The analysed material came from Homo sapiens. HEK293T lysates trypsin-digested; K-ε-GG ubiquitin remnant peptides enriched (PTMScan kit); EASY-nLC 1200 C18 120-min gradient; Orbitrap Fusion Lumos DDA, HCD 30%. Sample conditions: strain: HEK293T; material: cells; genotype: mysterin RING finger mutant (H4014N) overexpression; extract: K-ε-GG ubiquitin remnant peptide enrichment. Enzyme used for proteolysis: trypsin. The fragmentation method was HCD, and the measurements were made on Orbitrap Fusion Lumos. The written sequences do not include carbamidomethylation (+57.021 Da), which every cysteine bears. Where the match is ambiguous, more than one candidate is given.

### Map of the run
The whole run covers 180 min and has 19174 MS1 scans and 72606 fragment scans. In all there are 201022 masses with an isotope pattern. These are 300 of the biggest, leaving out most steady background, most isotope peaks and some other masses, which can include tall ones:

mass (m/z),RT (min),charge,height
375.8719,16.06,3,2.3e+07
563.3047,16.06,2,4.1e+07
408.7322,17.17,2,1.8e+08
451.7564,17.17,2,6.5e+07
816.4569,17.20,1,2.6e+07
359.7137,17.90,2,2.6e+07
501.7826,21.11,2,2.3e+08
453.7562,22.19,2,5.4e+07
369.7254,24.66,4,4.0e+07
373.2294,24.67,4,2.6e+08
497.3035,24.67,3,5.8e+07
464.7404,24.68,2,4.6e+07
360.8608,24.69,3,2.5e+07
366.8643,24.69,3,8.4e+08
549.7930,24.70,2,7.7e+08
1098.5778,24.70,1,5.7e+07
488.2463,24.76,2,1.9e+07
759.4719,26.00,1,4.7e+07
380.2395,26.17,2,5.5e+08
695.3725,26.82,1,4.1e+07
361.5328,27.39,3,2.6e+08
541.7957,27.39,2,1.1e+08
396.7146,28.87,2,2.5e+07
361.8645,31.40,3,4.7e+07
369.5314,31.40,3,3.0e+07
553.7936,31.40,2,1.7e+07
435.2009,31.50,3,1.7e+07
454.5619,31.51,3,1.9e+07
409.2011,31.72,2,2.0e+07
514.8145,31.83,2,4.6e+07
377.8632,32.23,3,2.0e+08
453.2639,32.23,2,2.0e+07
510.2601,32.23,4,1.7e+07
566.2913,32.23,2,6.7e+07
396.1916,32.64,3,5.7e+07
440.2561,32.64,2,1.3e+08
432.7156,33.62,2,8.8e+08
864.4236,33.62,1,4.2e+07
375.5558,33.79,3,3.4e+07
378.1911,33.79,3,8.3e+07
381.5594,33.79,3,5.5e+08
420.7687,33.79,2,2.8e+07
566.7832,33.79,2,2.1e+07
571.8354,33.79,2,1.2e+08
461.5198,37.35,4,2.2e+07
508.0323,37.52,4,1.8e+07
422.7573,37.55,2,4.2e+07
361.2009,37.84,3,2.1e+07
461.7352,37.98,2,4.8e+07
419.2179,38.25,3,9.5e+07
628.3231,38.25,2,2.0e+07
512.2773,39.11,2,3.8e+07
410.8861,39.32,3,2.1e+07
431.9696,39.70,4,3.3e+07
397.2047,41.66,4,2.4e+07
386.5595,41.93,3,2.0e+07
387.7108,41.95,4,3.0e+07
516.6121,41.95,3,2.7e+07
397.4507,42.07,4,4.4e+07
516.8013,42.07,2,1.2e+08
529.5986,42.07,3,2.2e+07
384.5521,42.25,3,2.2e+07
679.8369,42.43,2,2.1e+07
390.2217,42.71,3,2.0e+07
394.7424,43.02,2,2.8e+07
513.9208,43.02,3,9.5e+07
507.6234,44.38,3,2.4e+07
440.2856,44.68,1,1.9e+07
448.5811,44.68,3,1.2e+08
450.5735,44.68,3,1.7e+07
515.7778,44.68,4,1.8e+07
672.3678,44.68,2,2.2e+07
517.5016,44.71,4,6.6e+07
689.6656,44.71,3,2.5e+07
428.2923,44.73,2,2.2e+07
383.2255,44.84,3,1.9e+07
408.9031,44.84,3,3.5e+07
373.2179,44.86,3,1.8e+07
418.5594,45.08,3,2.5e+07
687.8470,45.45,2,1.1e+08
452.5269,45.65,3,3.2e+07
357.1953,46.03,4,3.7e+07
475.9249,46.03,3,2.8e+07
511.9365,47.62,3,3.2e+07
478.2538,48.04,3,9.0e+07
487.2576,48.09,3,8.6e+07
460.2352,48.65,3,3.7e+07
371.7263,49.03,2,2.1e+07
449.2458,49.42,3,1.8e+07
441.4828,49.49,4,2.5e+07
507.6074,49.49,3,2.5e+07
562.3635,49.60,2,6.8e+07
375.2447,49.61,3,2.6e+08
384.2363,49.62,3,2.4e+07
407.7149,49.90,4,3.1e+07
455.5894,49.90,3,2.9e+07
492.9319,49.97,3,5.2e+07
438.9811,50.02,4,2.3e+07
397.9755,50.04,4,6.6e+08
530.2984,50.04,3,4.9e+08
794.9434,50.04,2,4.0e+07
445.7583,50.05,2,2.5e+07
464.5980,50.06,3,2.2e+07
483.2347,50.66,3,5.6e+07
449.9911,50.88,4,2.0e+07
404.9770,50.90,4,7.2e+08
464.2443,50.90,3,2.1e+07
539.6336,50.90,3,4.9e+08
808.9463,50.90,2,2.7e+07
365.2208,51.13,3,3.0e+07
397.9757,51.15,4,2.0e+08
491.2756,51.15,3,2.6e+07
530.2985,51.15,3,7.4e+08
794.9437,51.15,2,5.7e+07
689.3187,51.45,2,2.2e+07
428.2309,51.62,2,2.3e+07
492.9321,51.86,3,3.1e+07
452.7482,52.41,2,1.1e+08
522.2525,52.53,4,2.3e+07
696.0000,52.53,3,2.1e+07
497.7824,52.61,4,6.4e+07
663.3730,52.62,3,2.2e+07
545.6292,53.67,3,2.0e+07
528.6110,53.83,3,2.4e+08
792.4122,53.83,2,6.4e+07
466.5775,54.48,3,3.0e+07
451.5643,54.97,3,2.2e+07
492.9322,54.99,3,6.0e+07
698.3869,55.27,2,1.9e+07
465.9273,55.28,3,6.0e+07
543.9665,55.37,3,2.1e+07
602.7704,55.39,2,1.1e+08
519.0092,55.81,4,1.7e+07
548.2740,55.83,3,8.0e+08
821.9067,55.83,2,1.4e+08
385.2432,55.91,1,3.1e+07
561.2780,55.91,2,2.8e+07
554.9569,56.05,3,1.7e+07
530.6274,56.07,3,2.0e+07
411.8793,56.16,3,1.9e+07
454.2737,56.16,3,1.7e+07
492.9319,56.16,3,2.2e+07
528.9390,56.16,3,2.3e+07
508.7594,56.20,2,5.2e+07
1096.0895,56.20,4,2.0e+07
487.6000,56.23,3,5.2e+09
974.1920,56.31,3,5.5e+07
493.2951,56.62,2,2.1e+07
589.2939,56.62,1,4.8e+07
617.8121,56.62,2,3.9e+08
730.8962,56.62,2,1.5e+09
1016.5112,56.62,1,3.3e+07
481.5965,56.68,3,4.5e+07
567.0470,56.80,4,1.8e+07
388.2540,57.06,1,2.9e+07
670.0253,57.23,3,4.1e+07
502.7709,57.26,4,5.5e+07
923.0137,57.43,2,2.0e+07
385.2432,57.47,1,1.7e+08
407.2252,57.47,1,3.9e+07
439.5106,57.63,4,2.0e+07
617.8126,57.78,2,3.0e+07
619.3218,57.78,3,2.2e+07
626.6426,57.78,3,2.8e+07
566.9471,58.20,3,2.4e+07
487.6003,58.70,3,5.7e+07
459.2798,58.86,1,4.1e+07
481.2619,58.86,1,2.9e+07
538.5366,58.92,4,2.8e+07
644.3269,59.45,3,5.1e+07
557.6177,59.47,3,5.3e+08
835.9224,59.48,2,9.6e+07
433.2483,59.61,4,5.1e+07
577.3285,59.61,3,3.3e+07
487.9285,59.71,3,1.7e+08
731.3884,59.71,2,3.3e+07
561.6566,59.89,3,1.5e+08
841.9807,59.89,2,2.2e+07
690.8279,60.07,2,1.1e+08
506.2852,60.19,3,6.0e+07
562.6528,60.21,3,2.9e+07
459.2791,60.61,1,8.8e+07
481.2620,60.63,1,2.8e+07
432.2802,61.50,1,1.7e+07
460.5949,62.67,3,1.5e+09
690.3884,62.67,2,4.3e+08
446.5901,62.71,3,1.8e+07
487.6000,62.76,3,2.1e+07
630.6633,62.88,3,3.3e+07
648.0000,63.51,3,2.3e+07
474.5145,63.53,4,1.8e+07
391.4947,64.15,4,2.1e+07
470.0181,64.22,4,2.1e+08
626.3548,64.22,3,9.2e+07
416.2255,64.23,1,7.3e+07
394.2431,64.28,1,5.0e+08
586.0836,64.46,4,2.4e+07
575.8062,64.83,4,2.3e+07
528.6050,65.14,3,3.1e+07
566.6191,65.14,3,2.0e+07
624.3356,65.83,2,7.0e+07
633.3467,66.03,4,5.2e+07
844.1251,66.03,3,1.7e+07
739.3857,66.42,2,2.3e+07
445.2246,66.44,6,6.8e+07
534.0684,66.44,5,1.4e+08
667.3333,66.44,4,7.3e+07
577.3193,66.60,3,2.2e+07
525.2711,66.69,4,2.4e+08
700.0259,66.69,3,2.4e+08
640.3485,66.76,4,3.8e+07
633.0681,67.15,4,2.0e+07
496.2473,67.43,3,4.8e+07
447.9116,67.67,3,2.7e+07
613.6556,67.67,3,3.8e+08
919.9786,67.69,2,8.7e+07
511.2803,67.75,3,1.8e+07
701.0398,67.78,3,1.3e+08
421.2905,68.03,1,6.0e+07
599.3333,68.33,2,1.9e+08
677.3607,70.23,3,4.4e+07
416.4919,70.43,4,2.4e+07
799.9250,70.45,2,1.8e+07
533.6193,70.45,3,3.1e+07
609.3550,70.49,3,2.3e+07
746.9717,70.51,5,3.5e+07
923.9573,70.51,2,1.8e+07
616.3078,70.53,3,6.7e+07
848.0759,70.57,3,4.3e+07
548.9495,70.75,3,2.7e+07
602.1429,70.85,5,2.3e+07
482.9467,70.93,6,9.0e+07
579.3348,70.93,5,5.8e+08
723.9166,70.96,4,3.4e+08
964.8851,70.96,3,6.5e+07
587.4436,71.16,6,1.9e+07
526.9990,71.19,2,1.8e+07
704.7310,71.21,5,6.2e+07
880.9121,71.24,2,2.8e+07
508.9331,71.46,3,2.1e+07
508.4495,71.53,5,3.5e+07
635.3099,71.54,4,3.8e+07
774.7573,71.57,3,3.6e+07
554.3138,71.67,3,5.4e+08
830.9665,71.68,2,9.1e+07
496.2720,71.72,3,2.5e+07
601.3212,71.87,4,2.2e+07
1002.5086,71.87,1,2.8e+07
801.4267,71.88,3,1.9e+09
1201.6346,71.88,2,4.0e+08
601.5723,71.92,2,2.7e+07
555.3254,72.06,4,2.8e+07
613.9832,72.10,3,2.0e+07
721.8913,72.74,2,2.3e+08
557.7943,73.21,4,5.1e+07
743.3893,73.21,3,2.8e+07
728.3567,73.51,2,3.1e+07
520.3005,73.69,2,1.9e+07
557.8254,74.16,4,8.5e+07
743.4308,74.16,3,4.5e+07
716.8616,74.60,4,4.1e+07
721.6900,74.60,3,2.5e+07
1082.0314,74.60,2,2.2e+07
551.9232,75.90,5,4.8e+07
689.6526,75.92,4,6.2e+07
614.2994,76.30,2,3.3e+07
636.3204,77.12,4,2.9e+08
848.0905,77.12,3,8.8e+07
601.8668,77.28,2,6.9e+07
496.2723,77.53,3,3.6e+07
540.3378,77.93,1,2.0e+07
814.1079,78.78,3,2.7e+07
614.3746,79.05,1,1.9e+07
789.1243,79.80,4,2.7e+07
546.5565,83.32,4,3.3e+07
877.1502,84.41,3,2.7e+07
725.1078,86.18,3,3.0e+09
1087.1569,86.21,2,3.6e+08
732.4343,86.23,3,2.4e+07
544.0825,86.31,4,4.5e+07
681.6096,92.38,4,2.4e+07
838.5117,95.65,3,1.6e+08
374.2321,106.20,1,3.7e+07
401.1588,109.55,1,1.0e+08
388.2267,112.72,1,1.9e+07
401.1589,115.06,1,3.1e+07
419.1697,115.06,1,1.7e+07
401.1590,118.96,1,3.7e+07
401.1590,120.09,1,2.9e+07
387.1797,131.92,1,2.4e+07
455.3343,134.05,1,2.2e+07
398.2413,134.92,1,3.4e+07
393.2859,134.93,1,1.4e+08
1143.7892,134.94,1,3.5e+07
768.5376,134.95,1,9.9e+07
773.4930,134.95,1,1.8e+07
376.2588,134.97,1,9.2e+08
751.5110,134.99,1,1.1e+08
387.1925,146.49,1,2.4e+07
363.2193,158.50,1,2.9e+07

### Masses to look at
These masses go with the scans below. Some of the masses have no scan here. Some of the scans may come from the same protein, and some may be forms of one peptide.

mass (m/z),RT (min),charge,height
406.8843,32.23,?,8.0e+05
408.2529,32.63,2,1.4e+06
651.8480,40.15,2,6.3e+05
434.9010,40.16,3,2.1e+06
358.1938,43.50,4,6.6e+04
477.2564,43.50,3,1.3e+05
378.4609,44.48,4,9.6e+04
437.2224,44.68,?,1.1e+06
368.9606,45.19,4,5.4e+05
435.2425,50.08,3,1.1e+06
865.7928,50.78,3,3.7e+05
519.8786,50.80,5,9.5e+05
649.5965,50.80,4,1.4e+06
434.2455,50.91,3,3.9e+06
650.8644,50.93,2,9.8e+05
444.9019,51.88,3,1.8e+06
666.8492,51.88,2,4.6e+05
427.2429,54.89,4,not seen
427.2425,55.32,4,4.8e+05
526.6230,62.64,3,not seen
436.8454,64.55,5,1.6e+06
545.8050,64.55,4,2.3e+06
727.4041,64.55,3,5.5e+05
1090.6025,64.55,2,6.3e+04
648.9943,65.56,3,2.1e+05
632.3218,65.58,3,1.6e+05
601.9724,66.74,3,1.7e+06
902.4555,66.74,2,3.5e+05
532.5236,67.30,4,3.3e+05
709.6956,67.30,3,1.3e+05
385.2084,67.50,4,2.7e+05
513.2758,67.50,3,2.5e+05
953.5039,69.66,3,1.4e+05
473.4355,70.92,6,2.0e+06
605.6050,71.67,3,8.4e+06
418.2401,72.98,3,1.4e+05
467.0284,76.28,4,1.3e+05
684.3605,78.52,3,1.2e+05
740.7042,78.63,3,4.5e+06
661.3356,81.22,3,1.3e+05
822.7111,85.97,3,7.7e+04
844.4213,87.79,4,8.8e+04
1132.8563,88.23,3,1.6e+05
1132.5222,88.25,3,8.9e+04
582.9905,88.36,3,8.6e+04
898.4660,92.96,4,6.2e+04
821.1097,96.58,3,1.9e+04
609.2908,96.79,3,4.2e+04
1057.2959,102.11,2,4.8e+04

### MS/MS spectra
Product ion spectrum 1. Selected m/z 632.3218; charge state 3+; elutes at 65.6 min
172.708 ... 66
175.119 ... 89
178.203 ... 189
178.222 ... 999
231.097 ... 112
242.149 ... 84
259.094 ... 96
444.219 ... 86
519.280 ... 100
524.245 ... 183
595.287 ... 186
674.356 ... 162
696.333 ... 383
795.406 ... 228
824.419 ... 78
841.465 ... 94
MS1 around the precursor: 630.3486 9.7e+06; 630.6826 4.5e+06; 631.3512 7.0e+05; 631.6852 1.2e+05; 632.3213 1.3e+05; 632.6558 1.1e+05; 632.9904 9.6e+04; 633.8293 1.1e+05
Leading candidate: EEIQSAVTK[GG]VTAAYDR
How sure: fairly high
Source protein: Ras GTPase-activating-like protein IQGAP3 (IQGAP3, Q86VI3)
Ions assigned: y(1) 175.119 | y(4) 524.245 | y(5) 595.287 | y(6) 696.333 | y(7) 795.406 | y(8)++ 519.280 | b(2) 259.094 | a(2) 231.097

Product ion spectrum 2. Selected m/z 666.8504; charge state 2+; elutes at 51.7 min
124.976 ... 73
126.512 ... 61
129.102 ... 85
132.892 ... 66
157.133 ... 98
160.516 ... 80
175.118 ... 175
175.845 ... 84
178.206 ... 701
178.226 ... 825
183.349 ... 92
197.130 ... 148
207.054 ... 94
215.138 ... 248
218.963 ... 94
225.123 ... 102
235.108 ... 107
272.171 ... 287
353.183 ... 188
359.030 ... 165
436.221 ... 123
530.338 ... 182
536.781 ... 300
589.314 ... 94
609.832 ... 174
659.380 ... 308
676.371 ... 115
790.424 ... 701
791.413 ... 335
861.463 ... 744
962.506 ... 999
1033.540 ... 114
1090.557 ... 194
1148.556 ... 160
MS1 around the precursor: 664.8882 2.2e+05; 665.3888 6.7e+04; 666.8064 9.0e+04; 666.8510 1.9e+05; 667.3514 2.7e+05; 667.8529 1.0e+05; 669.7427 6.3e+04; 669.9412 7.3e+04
Leading candidate: ELQTAMEK[GG]LR
How sure: high
Source protein: MAGUK p55 subfamily member 2 (MPP2, Q14168)
Ions assigned: y(1) 175.118 | y(3) 530.338 | y(4) 659.380 | y(5) 790.424 | y(6) 861.463 | y(7) 962.506 | y(8) 1090.557 | y(8)-H2O++ 536.781 | b(2)-H2O 225.123 | b(3)-H2O 353.183 | a(2) 215.138

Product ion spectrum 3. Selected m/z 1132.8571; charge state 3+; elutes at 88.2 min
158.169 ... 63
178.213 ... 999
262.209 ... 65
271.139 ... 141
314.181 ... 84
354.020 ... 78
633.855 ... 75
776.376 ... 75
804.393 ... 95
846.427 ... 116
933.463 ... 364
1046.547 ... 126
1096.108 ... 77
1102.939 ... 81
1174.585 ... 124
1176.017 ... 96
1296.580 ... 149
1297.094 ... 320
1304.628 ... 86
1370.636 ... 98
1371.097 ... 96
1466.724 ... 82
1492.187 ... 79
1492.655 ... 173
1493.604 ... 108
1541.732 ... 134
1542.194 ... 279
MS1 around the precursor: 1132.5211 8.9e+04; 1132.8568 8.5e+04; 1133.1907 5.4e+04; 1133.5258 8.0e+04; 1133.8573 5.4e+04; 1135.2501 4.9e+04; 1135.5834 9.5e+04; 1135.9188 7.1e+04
Leading candidate: AK[GG]VDEFPLCGHMVSDEYEQLSSEALEAAR with an M+1 precursor
How sure: fairly high
Source protein: Large ribosomal subunit protein uL16 (RPL10, P27635)
Ions assigned: y(8) 846.427 | y(9) 933.463 | y(10) 1046.547 | y(11) 1174.585 | y(13) 1466.724 | y(23)++ 1296.580 | y(26)++ 1492.187 | b(2) 314.181 | b(6) 804.393

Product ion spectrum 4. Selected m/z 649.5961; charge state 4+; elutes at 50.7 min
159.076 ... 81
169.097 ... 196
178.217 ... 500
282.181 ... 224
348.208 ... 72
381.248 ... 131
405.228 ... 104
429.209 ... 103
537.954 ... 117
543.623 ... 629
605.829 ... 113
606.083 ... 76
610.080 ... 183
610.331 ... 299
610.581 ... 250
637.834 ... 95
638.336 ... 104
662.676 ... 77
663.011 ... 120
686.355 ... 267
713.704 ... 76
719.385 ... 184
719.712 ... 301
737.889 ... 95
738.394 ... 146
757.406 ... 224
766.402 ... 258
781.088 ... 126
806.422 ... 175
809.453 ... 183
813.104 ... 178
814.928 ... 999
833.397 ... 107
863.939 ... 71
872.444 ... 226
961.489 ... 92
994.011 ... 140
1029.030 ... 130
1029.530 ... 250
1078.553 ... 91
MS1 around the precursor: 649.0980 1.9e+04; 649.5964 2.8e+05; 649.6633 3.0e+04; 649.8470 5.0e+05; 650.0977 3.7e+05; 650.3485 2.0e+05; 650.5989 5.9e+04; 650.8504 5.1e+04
Leading candidate: ASPALVAK[GG]DPGTVANKKEEEDLAK
How sure: fairly high
Source protein: Signal transducing adapter molecule 1 (STAM, Q92783)
Ions assigned: y(7) 833.397 | y(8) 961.489 | y(11)++ 637.834 | y(13)++ 737.889 | y(14)++ 766.402 | y(15)++ 814.928 | y(15)+++ 543.623 | y(16)++ 872.444 | y(17)+++ 662.676 | y(18)++ 1029.030 | y(18)+++ 686.355 | y(19)+++ 719.385 | y(22)+++ 813.104 | y(22)++++ 610.080 | b(2) 159.076 | y(15)-NH3++ 806.422 | internal PA 169.097 | internal PAL 282.181 | internal PALV 381.248 | internal AK[GG]D 429.209 | y(22)++++ M+1 610.331 | y(22)++++ M+2 610.581 | y(11)++ M+1 638.336 | y(17)+++ M+1 663.011 | y(13)++ M+1 738.394 | y(18)++ M+1 1029.530

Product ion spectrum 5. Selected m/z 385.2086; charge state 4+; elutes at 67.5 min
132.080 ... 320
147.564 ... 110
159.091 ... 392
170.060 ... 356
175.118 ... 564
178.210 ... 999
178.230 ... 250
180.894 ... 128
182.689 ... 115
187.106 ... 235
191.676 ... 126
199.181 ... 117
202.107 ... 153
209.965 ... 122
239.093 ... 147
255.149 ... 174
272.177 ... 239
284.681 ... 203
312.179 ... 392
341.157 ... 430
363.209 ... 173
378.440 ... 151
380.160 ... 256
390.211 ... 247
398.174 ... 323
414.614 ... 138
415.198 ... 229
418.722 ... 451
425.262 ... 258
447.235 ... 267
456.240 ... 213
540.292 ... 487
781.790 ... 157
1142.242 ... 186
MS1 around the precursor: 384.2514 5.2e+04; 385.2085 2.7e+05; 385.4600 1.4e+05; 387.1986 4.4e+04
Leading candidate: WLDVIEK[GG]DLHR
How sure: high
Source protein: TBC1 domain family member 10B (TBC1D10B, Q4KMP7)
Ions assigned: y(1) 175.118 | y(2) 312.179 | y(3) 425.262 | y(4) 540.292 | y(6)++ 456.240 | b(3) 415.198 | y(6)-H2O++ 447.235 | a(2) 272.177 | imm(W) 159.091

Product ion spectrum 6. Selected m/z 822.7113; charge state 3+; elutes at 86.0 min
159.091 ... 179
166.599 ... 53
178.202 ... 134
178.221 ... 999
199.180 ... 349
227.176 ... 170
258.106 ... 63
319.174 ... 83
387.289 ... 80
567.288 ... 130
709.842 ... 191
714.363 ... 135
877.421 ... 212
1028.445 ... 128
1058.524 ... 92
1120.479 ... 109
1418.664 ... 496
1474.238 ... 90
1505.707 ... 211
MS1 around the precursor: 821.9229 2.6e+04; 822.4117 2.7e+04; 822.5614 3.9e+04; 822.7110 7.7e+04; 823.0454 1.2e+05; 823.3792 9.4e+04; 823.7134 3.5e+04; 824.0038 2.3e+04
Leading candidate: IIWSCDWSPDSK[GG]YFFTGSR
How sure: fairly high
Source protein: Elongator complex protein 2 (ELP2, Q6IA86)
Ions assigned: y(3) 319.174 | y(5) 567.288 | y(6) 714.363 | y(7) 877.421 | y(11) 1418.664 | y(11)++ 709.842 | y(12) 1505.707 | y(17)++ 1120.479 | b(2) 227.176 | a(2) 199.180 | imm(W) 159.091

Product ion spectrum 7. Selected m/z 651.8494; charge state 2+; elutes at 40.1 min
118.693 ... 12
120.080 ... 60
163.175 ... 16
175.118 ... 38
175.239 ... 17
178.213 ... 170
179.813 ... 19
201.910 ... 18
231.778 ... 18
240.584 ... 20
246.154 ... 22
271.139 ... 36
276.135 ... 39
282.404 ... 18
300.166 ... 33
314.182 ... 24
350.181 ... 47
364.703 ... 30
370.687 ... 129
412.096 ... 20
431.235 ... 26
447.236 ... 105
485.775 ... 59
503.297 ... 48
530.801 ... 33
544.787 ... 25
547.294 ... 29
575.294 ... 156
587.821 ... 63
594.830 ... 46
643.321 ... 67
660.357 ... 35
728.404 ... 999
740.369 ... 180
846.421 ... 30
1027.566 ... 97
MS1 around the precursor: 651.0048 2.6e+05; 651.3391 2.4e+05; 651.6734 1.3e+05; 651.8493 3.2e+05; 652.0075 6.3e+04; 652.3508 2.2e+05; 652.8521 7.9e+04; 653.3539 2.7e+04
Leading candidate: GAFGK[GG]PQGTVAR
How sure: high
Source protein: Large ribosomal subunit protein uL16 (RPL10, P27635) (or a close relative)
Ions assigned: y(1) 175.118 | y(2) 246.154 | y(5) 503.297 | y(7) 728.404 | y(7)++ 364.703 | y(8)++ 485.775 | y(9) 1027.566 | y(10)++ 587.821 | b(3) 276.135 | b(5) 575.294 | internal GK[GG] 300.166 | internal FGK[GG] 447.236 | imm(F) 120.080

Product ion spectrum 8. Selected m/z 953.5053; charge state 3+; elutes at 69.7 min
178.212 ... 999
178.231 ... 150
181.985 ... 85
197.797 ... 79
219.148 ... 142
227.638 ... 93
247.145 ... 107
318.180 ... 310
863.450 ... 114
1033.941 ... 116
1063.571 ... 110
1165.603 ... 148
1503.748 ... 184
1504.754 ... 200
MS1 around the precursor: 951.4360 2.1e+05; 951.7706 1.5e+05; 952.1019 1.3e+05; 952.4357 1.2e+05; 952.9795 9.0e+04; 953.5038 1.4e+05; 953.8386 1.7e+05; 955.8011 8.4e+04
Leading candidate: FVAVLGGNIK[GG]QNPNTQSLSQTGTELK
How sure: low
Source protein: Isoform 2 of ATP-dependent DNA helicase DDX11 (DDX11, Q96FC9-2) (or a close relative), if the peptide is right
Ions assigned: y(8) 863.450 | y(10) 1063.571 | y(14) 1503.748 | b(2) 247.145 | b(3) 318.180 | a(2) 219.148 | y(14) M+1 1504.754

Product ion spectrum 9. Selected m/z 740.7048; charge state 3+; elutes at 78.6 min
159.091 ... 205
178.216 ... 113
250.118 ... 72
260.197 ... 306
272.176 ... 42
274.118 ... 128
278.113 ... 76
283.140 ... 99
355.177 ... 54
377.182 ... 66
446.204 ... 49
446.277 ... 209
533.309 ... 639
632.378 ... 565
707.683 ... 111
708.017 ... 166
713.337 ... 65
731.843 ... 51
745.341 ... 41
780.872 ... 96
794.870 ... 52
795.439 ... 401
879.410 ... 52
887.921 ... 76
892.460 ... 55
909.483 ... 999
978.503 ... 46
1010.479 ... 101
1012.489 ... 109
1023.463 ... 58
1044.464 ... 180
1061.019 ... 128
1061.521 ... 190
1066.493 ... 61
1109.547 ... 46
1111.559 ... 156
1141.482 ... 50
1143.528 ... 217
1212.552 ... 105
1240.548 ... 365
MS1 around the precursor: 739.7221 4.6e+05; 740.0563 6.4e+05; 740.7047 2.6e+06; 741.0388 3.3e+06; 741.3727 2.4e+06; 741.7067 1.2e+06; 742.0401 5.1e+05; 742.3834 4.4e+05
Leading candidate: no confident match

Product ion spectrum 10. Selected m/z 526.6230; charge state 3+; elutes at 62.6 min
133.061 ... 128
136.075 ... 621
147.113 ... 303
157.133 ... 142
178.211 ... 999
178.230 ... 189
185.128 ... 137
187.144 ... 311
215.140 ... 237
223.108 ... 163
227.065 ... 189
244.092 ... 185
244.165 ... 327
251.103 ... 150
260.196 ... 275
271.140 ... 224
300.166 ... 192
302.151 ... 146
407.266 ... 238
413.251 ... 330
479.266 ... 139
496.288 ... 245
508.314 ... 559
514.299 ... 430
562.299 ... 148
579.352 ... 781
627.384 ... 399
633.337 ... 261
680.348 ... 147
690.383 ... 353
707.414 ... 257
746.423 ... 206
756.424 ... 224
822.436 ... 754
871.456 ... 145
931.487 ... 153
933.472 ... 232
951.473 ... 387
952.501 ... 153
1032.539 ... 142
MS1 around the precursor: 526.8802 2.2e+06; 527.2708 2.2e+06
Leading candidate: GK[GG]LTLEDQATFIK
How sure: high
Source protein: Dystroglycan 1 (DAG1, Q14118)
Ions assigned: y(1) 147.113 | y(2) 260.196 | y(3) 407.266 | y(4) 508.314 | y(5) 579.352 | y(6) 707.414 | y(7) 822.436 | y(8) 951.473 | b(2) 300.166 | b(3) 413.251 | b(4) 514.299 | b(5) 627.384 | b(6) 756.424 | b(7) 871.456 | y(6)-NH3 690.383 | y(8)-H2O 933.472 | b(4)-H2O 496.288 | internal LT-CO 187.144 | internal LT 215.140 | internal DQ 244.092

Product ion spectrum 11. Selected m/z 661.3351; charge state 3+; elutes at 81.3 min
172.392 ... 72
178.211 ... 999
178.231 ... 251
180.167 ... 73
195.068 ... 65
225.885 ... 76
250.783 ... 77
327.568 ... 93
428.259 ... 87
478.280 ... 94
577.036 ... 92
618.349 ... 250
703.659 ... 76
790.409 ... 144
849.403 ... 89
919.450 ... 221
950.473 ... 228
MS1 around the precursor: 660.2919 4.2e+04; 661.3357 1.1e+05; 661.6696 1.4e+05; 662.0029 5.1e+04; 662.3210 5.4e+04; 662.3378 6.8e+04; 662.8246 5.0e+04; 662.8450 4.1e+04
Leading candidate: VK[GG]FTAEELSNMASELAK
How sure: fairly high
Source protein: Ras GTPase-activating-like protein IQGAP3 (IQGAP3, Q86VI3)
Ions assigned: y(6) 618.349 | y(9) 950.473 | b(6) 790.409 | b(7) 919.450

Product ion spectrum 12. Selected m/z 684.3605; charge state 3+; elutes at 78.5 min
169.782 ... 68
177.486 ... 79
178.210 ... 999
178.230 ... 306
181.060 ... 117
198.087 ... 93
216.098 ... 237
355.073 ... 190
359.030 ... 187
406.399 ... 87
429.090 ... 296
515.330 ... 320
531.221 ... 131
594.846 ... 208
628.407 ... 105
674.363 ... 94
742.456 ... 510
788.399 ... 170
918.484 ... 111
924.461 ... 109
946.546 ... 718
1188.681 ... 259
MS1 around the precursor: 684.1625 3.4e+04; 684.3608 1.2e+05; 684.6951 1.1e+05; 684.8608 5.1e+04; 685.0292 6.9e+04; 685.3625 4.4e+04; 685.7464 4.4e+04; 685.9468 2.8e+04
Leading candidate: SQEGSQFVK[GG]GFGGIGGILR
How sure: fairly high
Source protein: Eukaryotic peptide chain release factor subunit 1 (ETF1, P62495)
Ions assigned: y(5) 515.330 | y(6) 628.407 | y(8) 742.456 | y(10) 946.546 | y(11) 1188.681 | y(11)++ 594.846 | y(17)++ 918.484 | b(2) 216.098 | b(2)-H2O 198.087

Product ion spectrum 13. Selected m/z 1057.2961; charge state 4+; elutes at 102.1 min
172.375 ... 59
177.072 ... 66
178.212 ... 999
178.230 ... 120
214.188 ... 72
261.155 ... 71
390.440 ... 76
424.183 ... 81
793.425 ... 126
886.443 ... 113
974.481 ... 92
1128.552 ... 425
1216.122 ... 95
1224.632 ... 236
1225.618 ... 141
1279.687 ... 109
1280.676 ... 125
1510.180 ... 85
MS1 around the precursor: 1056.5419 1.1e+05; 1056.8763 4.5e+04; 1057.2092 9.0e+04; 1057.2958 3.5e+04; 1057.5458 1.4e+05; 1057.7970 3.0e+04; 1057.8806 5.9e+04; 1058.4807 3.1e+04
Leading candidate: VVEFSCGHVIPPDNILPLVICSGISNQPLEFTFQK[GG]R with an M+1 precursor
How sure: low
Source protein: Isoform 2 of ATP-dependent DNA helicase DDX11 (DDX11, Q96FC9-2) (or a close relative), if the peptide is right
Ions assigned: y(5) 793.425 | y(9) 1279.687 | y(20)++ 1224.632 | b(10) 1128.552 | b(11) 1225.618 | y(20)-NH3++ 1216.122 | internal PPDN 424.183

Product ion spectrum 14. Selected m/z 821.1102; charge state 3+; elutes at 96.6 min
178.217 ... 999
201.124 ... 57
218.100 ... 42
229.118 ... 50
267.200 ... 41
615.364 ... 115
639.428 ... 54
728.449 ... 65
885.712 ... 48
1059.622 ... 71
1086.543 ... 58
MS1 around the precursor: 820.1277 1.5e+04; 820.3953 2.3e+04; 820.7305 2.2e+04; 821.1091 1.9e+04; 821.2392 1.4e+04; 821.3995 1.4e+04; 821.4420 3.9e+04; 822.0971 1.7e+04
Leading candidate: DILASADTGSGK[GG]TAAFLLPVIMR
How sure: low
Source protein: Probable ATP-dependent RNA helicase DDX59 (DDX59, Q5T1V6), if the peptide is right
Ions assigned: y(5) 615.364 | y(6) 728.449 | y(9) 1059.622 | b(2) 229.118 | a(2) 201.124

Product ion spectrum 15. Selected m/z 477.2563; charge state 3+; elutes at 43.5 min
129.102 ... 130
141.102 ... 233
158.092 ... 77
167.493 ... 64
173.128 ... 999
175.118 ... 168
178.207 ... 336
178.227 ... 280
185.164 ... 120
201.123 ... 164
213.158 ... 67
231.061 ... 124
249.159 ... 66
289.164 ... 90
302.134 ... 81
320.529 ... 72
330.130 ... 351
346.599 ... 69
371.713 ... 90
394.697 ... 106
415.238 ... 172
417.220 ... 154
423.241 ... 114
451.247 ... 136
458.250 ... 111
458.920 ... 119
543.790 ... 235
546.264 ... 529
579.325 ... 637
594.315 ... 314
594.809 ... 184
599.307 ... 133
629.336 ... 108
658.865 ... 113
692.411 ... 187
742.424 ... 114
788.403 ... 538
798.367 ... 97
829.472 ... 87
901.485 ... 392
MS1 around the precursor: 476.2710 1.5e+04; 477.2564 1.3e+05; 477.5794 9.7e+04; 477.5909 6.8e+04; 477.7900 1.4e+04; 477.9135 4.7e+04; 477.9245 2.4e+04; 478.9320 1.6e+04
Leading candidate: K[GG]TAGEHLGVTFR
How sure: high
Source protein: MAGUK p55 subfamily member 2 (MPP2, Q14168)
Ions assigned: y(1) 175.118 | y(3) 423.241 | y(5) 579.325 | y(6) 692.411 | y(7) 829.472 | y(10)++ 543.790 | y(11)++ 594.315 | b(3) 415.238 | y(1)-NH3 158.092 | b(7)-H2O++ 417.220

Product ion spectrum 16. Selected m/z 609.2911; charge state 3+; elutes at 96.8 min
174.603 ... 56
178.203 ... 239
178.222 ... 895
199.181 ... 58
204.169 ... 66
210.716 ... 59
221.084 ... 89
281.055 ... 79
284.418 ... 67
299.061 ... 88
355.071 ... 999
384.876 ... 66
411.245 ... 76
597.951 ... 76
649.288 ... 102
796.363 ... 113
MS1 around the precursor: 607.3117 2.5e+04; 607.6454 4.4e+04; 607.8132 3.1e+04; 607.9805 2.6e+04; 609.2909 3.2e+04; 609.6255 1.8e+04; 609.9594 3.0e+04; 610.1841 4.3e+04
Leading candidate: ELK[GG]WLDMFSNWDK
How sure: low
Source protein: TBC1 domain family member 10B (TBC1D10B, Q4KMP7), if the peptide is right
Ions assigned: y(5) 649.288 | y(6) 796.363

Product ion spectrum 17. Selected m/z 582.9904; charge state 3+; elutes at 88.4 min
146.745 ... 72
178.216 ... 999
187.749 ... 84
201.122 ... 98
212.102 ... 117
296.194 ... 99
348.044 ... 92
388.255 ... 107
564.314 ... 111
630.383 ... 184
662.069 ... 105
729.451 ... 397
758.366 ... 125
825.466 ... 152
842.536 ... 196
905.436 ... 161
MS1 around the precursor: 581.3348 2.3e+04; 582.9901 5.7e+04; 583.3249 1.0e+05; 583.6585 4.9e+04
Leading candidate: K[GG]NICQFLVEIGLAK
How sure: fairly high
Source protein: Eukaryotic translation initiation factor 1 (EIF1, P41567)
Ions assigned: y(4) 388.255 | y(6) 630.383 | y(7) 729.451 | y(8) 842.536 | b(5) 758.366 | b(6) 905.436 | y(2)-NH3 201.122

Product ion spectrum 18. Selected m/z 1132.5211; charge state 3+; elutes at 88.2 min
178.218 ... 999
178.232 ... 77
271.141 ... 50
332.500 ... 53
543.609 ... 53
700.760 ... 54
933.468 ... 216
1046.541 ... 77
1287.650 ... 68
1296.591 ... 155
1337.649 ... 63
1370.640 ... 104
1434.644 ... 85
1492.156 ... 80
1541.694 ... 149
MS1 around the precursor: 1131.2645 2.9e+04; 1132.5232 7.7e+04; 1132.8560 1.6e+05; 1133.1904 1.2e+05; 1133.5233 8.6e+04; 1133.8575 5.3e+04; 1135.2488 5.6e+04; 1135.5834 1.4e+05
Leading candidate: AK[GG]VDEFPLCGHMVSDEYEQLSSEALEAAR
How sure: low
Source protein: Large ribosomal subunit protein uL16 (RPL10, P27635), if the peptide is right
Ions assigned: y(9) 933.468 | y(10) 1046.541 | y(23)++ 1296.591 | y(25)++ 1434.644 | y(26)++ 1492.156 | y(27)++ 1541.694

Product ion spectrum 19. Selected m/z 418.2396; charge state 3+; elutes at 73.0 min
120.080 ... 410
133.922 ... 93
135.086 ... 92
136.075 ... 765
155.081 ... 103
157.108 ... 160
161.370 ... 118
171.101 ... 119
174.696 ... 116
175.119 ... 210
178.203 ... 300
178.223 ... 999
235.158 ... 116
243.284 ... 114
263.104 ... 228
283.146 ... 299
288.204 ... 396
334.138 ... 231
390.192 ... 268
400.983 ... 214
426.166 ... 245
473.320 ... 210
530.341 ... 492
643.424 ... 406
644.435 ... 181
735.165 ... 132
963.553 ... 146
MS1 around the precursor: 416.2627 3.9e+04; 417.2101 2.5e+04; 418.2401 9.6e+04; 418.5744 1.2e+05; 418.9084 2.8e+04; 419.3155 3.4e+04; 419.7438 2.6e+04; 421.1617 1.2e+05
Leading candidate: YFDALLK[GG]LR
How sure: high
Source protein: Ras GTPase-activating-like protein IQGAP3 (IQGAP3, Q86VI3)
Ions assigned: y(1) 175.119 | y(2) 288.204 | y(3) 530.341 | y(4) 643.424 | b(3) 426.166 | y(1)-H2O 157.108 | a(2) 283.146 | internal FD 263.104 | internal FDA 334.138 | imm(F) 120.080 | imm(Y) 136.075

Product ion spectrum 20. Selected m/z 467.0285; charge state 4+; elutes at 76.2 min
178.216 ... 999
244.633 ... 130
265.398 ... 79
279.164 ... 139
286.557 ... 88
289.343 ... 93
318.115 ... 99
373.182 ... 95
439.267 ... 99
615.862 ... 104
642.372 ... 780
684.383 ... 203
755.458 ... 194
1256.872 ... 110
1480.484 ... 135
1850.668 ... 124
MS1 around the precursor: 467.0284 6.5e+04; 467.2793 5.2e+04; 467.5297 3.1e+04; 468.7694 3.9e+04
Leading candidate: YARPPVLAK[GG]LPAWIR
How sure: fairly high
Source protein: Isoform 2 of ATP-dependent DNA helicase DDX11 (DDX11, Q96FC9-2) (or a close relative)
Ions assigned: y(5) 642.372 | y(6) 755.458 | b(4)++ 244.633 | b(6) 684.383

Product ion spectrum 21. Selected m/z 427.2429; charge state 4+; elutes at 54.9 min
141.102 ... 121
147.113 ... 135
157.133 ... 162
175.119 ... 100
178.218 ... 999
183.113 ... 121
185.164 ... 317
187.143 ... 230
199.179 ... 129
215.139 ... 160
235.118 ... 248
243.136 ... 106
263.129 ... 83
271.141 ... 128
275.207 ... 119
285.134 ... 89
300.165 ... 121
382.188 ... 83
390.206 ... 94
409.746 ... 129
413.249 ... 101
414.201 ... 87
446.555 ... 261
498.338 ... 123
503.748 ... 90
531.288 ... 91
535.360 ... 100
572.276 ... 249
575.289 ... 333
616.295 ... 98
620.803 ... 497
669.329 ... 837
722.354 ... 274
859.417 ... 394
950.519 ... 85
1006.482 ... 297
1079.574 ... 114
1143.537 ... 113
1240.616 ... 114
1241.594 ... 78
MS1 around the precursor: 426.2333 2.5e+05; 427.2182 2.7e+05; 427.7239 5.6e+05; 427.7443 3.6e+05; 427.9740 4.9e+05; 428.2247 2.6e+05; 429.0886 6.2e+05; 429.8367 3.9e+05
Compared with scan 10, the neutral mass is about 128.10 Da heavier. The peaks in common include scan 10's b(2), b(3) and y(1). Moved by the same mass: that scan's y(3) to 535.360 (y(4) here), y(7) to 950.519 (y(8) here), y(8) to 1079.574 (y(9) here).
Leading candidate: GK[GG]LTLEDQATFIKK
How sure: fairly high
Source protein: Dystroglycan 1 (DAG1, Q14118)
Ions assigned: y(1) 147.113 | y(2) 275.207 | y(4) 535.360 | y(8) 950.519 | y(9) 1079.574 | b(2) 300.165 | b(3) 413.249 | y(7)-NH3++ 409.746 | y(9)-H2O++ 531.288
Likely co-fragmented peptide: VLSAPPHFHFGQTNR (4+, m/z 427.72): y(1) 175.119 | y(3) 390.206 | y(5) 575.289 | y(6) 722.354 | y(7) 859.417 | y(8) 1006.482 | y(9) 1143.537

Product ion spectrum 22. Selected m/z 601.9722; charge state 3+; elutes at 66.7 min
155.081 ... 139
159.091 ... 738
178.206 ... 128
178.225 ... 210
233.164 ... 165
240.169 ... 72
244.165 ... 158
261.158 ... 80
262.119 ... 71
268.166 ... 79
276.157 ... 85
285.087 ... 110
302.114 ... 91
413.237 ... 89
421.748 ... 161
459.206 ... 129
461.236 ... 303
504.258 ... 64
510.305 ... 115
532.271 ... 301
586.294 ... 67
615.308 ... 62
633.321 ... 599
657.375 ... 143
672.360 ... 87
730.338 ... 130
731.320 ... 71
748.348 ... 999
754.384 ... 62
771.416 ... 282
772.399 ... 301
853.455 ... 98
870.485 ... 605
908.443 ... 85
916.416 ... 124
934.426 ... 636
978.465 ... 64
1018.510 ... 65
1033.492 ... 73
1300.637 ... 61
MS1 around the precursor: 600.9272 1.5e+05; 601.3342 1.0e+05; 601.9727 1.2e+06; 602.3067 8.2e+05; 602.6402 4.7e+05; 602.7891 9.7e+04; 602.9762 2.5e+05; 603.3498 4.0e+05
Leading candidate: GPIK[GG]FNVWDTAGQEK
How sure: high
Source protein: GTP-binding nuclear protein Ran (RAN, P62826)
Ions assigned: y(2) 276.157 | y(4) 461.236 | y(5) 532.271 | y(6) 633.321 | y(7) 748.348 | y(8) 934.426 | y(9) 1033.492 | b(2) 155.081 | b(3) 268.166 | b(4) 510.305 | b(5) 657.375 | b(6) 771.416 | b(7) 870.485 | b(9)++ 586.294 | y(6)-H2O 615.308 | y(7)-H2O 730.338 | y(7)-NH3 731.320 | y(8)-H2O 916.416 | y(8)-NH3++ 459.206 | b(6)-NH3 754.384 | b(7)-NH3 853.455 | a(3) 240.169 | internal FN 262.119 | internal WD 302.114 | internal K[GG]FN 504.258 | imm(W) 159.091

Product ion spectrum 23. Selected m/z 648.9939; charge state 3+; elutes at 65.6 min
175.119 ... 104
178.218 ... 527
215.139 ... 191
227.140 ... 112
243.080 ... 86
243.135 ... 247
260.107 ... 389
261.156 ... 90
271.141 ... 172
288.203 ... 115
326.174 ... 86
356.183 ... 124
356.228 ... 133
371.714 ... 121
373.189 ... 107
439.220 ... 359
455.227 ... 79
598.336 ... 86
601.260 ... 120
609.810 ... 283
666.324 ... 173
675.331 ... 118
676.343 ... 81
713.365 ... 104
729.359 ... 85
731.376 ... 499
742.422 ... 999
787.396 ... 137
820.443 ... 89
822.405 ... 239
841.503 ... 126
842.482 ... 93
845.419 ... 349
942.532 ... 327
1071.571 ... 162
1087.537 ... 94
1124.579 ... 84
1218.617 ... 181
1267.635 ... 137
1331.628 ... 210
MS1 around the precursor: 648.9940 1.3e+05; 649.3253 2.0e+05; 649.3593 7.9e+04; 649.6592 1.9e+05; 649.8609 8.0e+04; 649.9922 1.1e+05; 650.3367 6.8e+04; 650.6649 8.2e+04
Leading candidate: ELLEQNPGK[GG]FEELER
How sure: fairly high
Source protein: TBC1 domain family member 10B (TBC1D10B, Q4KMP7)
Ions assigned: y(1) 175.119 | y(5) 675.331 | y(6) 822.405 | y(9) 1218.617 | y(9)++ 609.810 | b(2) 243.135 | a(2) 215.139

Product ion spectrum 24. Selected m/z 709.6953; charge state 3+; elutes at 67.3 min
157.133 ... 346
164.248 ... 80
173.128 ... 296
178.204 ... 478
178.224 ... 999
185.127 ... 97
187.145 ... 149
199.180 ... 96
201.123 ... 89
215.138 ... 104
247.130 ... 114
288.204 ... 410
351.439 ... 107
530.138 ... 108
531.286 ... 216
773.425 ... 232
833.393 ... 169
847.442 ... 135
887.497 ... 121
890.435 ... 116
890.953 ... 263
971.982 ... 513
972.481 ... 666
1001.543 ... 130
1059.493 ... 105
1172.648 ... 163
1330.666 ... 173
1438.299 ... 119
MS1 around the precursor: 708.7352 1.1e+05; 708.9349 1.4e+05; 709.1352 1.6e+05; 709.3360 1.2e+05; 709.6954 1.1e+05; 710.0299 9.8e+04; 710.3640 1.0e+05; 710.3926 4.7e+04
Leading candidate: AIYSSFKDDVDLK[GG]QDLR
How sure: fairly high
Source protein: Kin of IRRE-like protein 1 (KIRREL1, Q96J84)
Ions assigned: y(2) 288.204 | y(4) 531.286 | y(5) 773.425 | y(7) 1001.543 | y(10) 1330.666 | y(14)++ 890.435 | y(15)++ 971.982 | b(2) 185.127 | a(2) 157.133 | y(15)++ M+1 972.481

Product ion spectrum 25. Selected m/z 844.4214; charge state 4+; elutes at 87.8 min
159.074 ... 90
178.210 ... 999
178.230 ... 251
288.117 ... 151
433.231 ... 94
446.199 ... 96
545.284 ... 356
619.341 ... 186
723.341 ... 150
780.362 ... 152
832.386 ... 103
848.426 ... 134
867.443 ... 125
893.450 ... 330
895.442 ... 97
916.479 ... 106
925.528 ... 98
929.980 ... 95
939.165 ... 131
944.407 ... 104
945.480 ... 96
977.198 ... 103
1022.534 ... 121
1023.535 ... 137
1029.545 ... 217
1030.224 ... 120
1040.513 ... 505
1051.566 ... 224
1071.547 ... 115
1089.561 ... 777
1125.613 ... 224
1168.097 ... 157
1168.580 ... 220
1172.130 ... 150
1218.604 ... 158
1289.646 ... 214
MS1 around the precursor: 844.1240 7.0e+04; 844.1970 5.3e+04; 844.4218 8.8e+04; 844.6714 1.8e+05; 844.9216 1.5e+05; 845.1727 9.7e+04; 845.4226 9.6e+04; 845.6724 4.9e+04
Leading candidate: GETHQGIGLFPSNFVTADLTAEPEMIK[GG]TEK
How sure: fairly high
Source protein: Signal transducing adapter molecule 1 (STAM, Q92783)
Ions assigned: y(4) 619.341 | y(8) 1089.561 | y(8)++ 545.284 | y(9) 1218.604 | y(10) 1289.646 | y(16)++ 945.480 | b(3) 288.117 | b(7) 723.341 | b(8) 780.362 | b(9) 893.450 | b(10) 1040.513 | y(8)-H2O 1071.547 | a(2) 159.074

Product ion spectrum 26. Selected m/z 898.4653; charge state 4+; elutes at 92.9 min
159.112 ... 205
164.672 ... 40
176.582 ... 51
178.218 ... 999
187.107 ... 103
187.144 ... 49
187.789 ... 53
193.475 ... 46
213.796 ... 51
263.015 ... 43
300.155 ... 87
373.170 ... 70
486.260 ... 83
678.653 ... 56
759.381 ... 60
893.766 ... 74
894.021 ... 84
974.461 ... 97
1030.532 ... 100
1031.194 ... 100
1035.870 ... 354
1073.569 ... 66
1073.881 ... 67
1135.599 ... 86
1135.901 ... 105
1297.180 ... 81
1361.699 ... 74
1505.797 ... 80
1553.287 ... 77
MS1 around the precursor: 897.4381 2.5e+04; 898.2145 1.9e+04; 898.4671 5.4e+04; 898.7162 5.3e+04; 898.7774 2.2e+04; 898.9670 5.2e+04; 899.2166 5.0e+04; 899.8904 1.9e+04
Leading candidate: SVGELPSTVESLQK[GG]VQEQVHTLLSQDQAQAAR
How sure: low
Source protein: Cytoskeleton-associated protein 4 (CKAP4, Q07065), if the peptide is right
Ions assigned: y(7) 759.381 | y(9) 974.461 | y(27)++ 1553.287 | y(27)+++ 1035.870 | y(28)+++ 1073.569 | y(30)+++ 1135.599 | b(2) 187.107 | b(4) 373.170 | b(5) 486.260 | a(2) 159.112 | internal GEL 300.155

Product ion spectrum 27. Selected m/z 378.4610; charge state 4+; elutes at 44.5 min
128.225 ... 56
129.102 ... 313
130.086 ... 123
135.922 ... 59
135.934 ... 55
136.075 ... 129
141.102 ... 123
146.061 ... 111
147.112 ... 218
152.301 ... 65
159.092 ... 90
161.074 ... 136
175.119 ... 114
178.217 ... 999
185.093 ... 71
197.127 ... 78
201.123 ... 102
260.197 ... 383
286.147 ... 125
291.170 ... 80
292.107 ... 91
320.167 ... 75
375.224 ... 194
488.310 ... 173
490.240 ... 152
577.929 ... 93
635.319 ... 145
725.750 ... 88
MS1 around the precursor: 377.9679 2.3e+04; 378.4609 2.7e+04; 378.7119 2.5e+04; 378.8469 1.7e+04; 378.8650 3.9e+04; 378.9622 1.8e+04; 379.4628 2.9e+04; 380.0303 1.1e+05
Leading candidate: unidentified

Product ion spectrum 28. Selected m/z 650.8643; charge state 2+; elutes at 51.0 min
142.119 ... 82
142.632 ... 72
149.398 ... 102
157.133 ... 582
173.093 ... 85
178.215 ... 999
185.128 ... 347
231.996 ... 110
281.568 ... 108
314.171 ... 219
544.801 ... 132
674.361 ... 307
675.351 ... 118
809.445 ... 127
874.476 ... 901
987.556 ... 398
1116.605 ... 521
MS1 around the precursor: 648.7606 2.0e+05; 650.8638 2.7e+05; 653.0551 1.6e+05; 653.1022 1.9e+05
Leading candidate: AIELSLK[GG]EQR
How sure: fairly high
Source protein: Signal transducing adapter molecule 1 (STAM, Q92783)
Ions assigned: y(4) 674.361 | y(6) 874.476 | y(7) 987.556 | y(8) 1116.605 | b(2) 185.128 | b(3) 314.171 | a(2) 157.133

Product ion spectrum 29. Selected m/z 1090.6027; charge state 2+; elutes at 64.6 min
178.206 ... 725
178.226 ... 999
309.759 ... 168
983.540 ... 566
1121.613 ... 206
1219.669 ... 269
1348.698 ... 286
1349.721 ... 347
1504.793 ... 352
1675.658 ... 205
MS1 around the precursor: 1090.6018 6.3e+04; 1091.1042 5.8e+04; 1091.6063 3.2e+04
Leading candidate: KYVATLGVEVHPLVFHTNR
How sure: low
Source protein: GTP-binding nuclear protein Ran (RAN, P62826), if the peptide is right
Ions assigned: y(8) 983.540 | y(10) 1219.669 | y(11) 1348.698 | y(13) 1504.793

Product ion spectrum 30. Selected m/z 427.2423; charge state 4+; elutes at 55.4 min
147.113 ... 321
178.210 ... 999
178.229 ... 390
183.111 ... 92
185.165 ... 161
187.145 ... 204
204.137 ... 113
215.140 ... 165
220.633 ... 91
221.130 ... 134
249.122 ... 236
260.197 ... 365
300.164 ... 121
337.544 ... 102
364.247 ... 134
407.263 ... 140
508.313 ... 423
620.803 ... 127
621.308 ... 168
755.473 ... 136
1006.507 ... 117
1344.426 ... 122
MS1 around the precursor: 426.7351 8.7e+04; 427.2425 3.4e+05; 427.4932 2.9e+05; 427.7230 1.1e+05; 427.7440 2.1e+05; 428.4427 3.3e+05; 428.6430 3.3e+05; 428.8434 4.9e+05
Relative to scan 10, this peptide measures about 128.09 Da heavier. Recurring here: that scan's y(1), y(2), y(3) and y(4). Moved by the same mass: scan 10's b(5) to 755.473 (b(6) here).
Leading candidate: K[GG]GKLTLEDQATFIK
How sure: low
Other possibilities: KGK[GG]LTLEDQATFIK, very low
The peaks do not settle the modification site.
Source protein: Dystroglycan 1 (DAG1, Q14118)
Ions assigned (top candidate): y(1) 147.113 | y(2) 260.197 | y(3) 407.263 | y(3)++ 204.137 | y(4) 508.313 | b(2) 300.164 | b(6) 755.473

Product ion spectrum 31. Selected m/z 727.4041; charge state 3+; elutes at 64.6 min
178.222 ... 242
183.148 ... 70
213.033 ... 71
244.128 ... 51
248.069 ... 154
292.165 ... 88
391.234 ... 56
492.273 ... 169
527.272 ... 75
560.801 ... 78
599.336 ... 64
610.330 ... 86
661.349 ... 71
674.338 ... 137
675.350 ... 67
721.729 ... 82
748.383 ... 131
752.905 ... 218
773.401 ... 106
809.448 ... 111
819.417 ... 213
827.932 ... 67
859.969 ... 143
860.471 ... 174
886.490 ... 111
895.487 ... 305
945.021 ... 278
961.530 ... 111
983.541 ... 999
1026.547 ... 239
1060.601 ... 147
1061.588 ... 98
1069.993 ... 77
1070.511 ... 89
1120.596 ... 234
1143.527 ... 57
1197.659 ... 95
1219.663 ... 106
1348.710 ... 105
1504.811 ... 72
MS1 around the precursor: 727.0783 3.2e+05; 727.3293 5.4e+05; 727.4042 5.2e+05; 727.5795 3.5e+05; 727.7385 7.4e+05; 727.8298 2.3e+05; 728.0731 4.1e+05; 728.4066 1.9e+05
Leading candidate: KYVATLGVEVHPLVFHTNR
How sure: high
Source protein: GTP-binding nuclear protein Ran (RAN, P62826)
Ions assigned: y(4) 527.272 | y(5) 674.338 | y(6) 773.401 | y(7) 886.490 | y(8) 983.541 | y(8)++ 492.273 | y(9) 1120.596 | y(9)++ 560.801 | y(10) 1219.663 | y(10)++ 610.330 | y(11) 1348.710 | y(13) 1504.811 | y(13)++ 752.905 | y(14)++ 809.448 | y(15)++ 859.969 | y(16)++ 895.487 | y(17)++ 945.021 | y(18)++ 1026.547 | b(2) 292.165 | b(3) 391.234 | b(9) 961.530 | b(10) 1060.601 | b(11) 1197.659 | b(11)++ 599.336 | precursor-NH3+++ 721.729 | y(15)++ M+1 860.471

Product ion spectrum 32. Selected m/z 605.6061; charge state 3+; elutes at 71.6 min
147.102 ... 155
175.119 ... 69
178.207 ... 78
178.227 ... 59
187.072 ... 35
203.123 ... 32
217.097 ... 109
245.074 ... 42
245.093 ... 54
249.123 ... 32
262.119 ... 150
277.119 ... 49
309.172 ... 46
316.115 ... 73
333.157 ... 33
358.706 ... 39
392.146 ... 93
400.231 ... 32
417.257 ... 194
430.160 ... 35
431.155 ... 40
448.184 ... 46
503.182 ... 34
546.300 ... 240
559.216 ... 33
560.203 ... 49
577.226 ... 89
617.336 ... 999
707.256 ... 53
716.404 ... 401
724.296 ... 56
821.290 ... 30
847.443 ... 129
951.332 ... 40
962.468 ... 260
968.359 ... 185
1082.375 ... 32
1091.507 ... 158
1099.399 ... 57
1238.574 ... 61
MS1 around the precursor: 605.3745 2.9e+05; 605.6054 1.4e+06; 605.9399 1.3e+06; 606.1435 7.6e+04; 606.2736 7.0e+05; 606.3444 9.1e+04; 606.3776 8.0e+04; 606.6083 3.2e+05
Leading candidate: FNADEFEDMVAEK[GG]R
How sure: high
Source protein: Large ribosomal subunit protein uL16 (RPL10, P27635)
Ions assigned: y(1) 175.119 | y(2) 417.257 | y(3) 546.300 | y(4) 617.336 | y(4)++ 309.172 | y(5) 716.404 | y(5)++ 358.706 | y(6) 847.443 | y(7) 962.468 | y(8) 1091.507 | y(9) 1238.574 | b(2) 262.119 | b(3) 333.157 | b(4) 448.184 | b(5) 577.226 | b(6) 724.296 | b(8) 968.359 | b(9) 1099.399 | y(2)-NH3 400.231 | b(2)-NH3 245.093 | b(4)-NH3 431.155 | b(5)-H2O 559.216 | b(5)-NH3 560.203 | b(8)-NH3 951.332 | b(9)-NH3 1082.375 | internal AD 187.072 | internal EF-CO 249.123 | internal EF 277.119 | internal ADE 316.115 | internal DEF 392.146 | internal NADE 430.160

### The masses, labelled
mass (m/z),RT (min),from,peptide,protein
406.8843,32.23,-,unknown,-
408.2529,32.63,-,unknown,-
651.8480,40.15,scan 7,GAFGK[GG]PQGTVAR,RPL10 (or a close relative)
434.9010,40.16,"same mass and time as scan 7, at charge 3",GAFGK[GG]PQGTVAR,RPL10 (or a close relative)
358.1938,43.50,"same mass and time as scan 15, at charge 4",K[GG]TAGEHLGVTFR,MPP2
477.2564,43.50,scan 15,K[GG]TAGEHLGVTFR,MPP2
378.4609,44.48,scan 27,unknown,-
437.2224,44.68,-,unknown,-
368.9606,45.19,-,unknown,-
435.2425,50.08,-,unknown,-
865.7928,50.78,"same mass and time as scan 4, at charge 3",ASPALVAK[GG]DPGTVANKKEEEDLAK,STAM
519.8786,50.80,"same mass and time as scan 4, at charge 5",ASPALVAK[GG]DPGTVANKKEEEDLAK,STAM
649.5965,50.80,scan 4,ASPALVAK[GG]DPGTVANKKEEEDLAK,STAM
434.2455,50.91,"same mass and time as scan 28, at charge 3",AIELSLK[GG]EQR,STAM
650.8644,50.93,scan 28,AIELSLK[GG]EQR,STAM
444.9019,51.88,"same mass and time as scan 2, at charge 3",ELQTAMEK[GG]LR,MPP2
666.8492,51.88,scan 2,ELQTAMEK[GG]LR,MPP2
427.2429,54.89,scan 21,GK[GG]LTLEDQATFIKK,DAG1
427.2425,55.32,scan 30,K[GG]GKLTLEDQATFIK (site uncertain),DAG1
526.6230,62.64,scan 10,GK[GG]LTLEDQATFIK,DAG1
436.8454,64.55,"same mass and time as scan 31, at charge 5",KYVATLGVEVHPLVFHTNR,RAN
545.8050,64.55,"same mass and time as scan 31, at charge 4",KYVATLGVEVHPLVFHTNR,RAN
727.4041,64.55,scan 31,KYVATLGVEVHPLVFHTNR,RAN
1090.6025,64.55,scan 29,KYVATLGVEVHPLVFHTNR (uncertain),"RAN, if the peptide is right"
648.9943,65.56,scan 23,ELLEQNPGK[GG]FEELER,TBC1D10B
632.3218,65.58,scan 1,EEIQSAVTK[GG]VTAAYDR,IQGAP3
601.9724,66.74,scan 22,GPIK[GG]FNVWDTAGQEK,RAN
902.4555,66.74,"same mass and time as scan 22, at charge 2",GPIK[GG]FNVWDTAGQEK,RAN
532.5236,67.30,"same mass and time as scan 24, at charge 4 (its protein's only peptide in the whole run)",AIYSSFKDDVDLK[GG]QDLR,KIRREL1 (rests on one peptide)
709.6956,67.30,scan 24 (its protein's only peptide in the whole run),AIYSSFKDDVDLK[GG]QDLR,KIRREL1 (rests on one peptide)
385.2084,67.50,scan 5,WLDVIEK[GG]DLHR,TBC1D10B
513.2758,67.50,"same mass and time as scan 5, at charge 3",WLDVIEK[GG]DLHR,TBC1D10B
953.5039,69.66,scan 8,FVAVLGGNIK[GG]QNPNTQSLSQTGTELK (uncertain),"DDX11 (or a close relative), if the peptide is right"
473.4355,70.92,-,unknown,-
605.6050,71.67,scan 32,FNADEFEDMVAEK[GG]R,RPL10
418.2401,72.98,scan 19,YFDALLK[GG]LR,IQGAP3
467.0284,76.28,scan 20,YARPPVLAK[GG]LPAWIR,DDX11 (or a close relative)
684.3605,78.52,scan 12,SQEGSQFVK[GG]GFGGIGGILR,ETF1
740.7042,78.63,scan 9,unknown,-
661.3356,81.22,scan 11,VK[GG]FTAEELSNMASELAK,IQGAP3
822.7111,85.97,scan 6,IIWSCDWSPDSK[GG]YFFTGSR,ELP2
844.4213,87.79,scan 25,GETHQGIGLFPSNFVTADLTAEPEMIK[GG]TEK,STAM
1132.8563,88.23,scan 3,AK[GG]VDEFPLCGHMVSDEYEQLSSEALEAAR with an M+1 precursor,RPL10
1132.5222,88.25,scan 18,AK[GG]VDEFPLCGHMVSDEYEQLSSEALEAAR (uncertain),"RPL10, if the peptide is right"
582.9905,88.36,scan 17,K[GG]NICQFLVEIGLAK,EIF1
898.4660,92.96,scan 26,SVGELPSTVESLQK[GG]VQEQVHTLLSQDQAQAAR (uncertain),"CKAP4, if the peptide is right"
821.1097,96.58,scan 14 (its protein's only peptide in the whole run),DILASADTGSGK[GG]TAAFLLPVIMR (uncertain),"DDX59, if the peptide is right (rests on one peptide)"
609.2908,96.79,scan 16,ELK[GG]WLDMFSNWDK (uncertain),"TBC1D10B, if the peptide is right"
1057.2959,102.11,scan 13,VVEFSCGHVIPPDNILPLVICSGISNQPLEFTFQK[GG]R with an M+1 precursor (uncertain),"DDX11 (or a close relative), if the peptide is right"

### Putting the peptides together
- Scans 1, 11 and 19: 3 peptides of Ras GTPase-activating-like protein IQGAP3 (IQGAP3, Q86VI3). These scans cover residues 165-181, 484-492 and 708-723 of its 1631 residues.
- Scans 2 and 15: 2 peptides of MAGUK p55 subfamily member 2 (MPP2, Q14168). These scans cover residues 169-180 and 555-564 of its 576 residues.
- Scans 3, 7 and 32: 3 peptides of Large ribosomal subunit protein uL16 (RPL10, P27635). These scans cover residues 41-69, 117-128 and 176-189 of its 214 residues. 1 of the peptides could also come from a close relative. Scan 18 may belong here too.
- Scans 4, 25 and 28: 3 peptides of Signal transducing adapter molecule 1 (STAM, Q92783). These scans cover residues 155-188 and 250-279 of its 540 residues.
- Scans 5 and 23: 2 peptides of TBC1 domain family member 10B (TBC1D10B, Q4KMP7). These scans cover residues 378-392 and 399-409 of its 808 residues. Scan 16 may belong here too.
- Scans 10, 21 and 30: 3 peptides of Dystroglycan 1 (DAG1, Q14118). These scans cover residues 780-794 of its 895 residues.
- Scans 22 and 31: 2 peptides of GTP-binding nuclear protein Ran (RAN, P62826). These scans cover residues 38-71 of its 216 residues. Scan 29 may belong here too.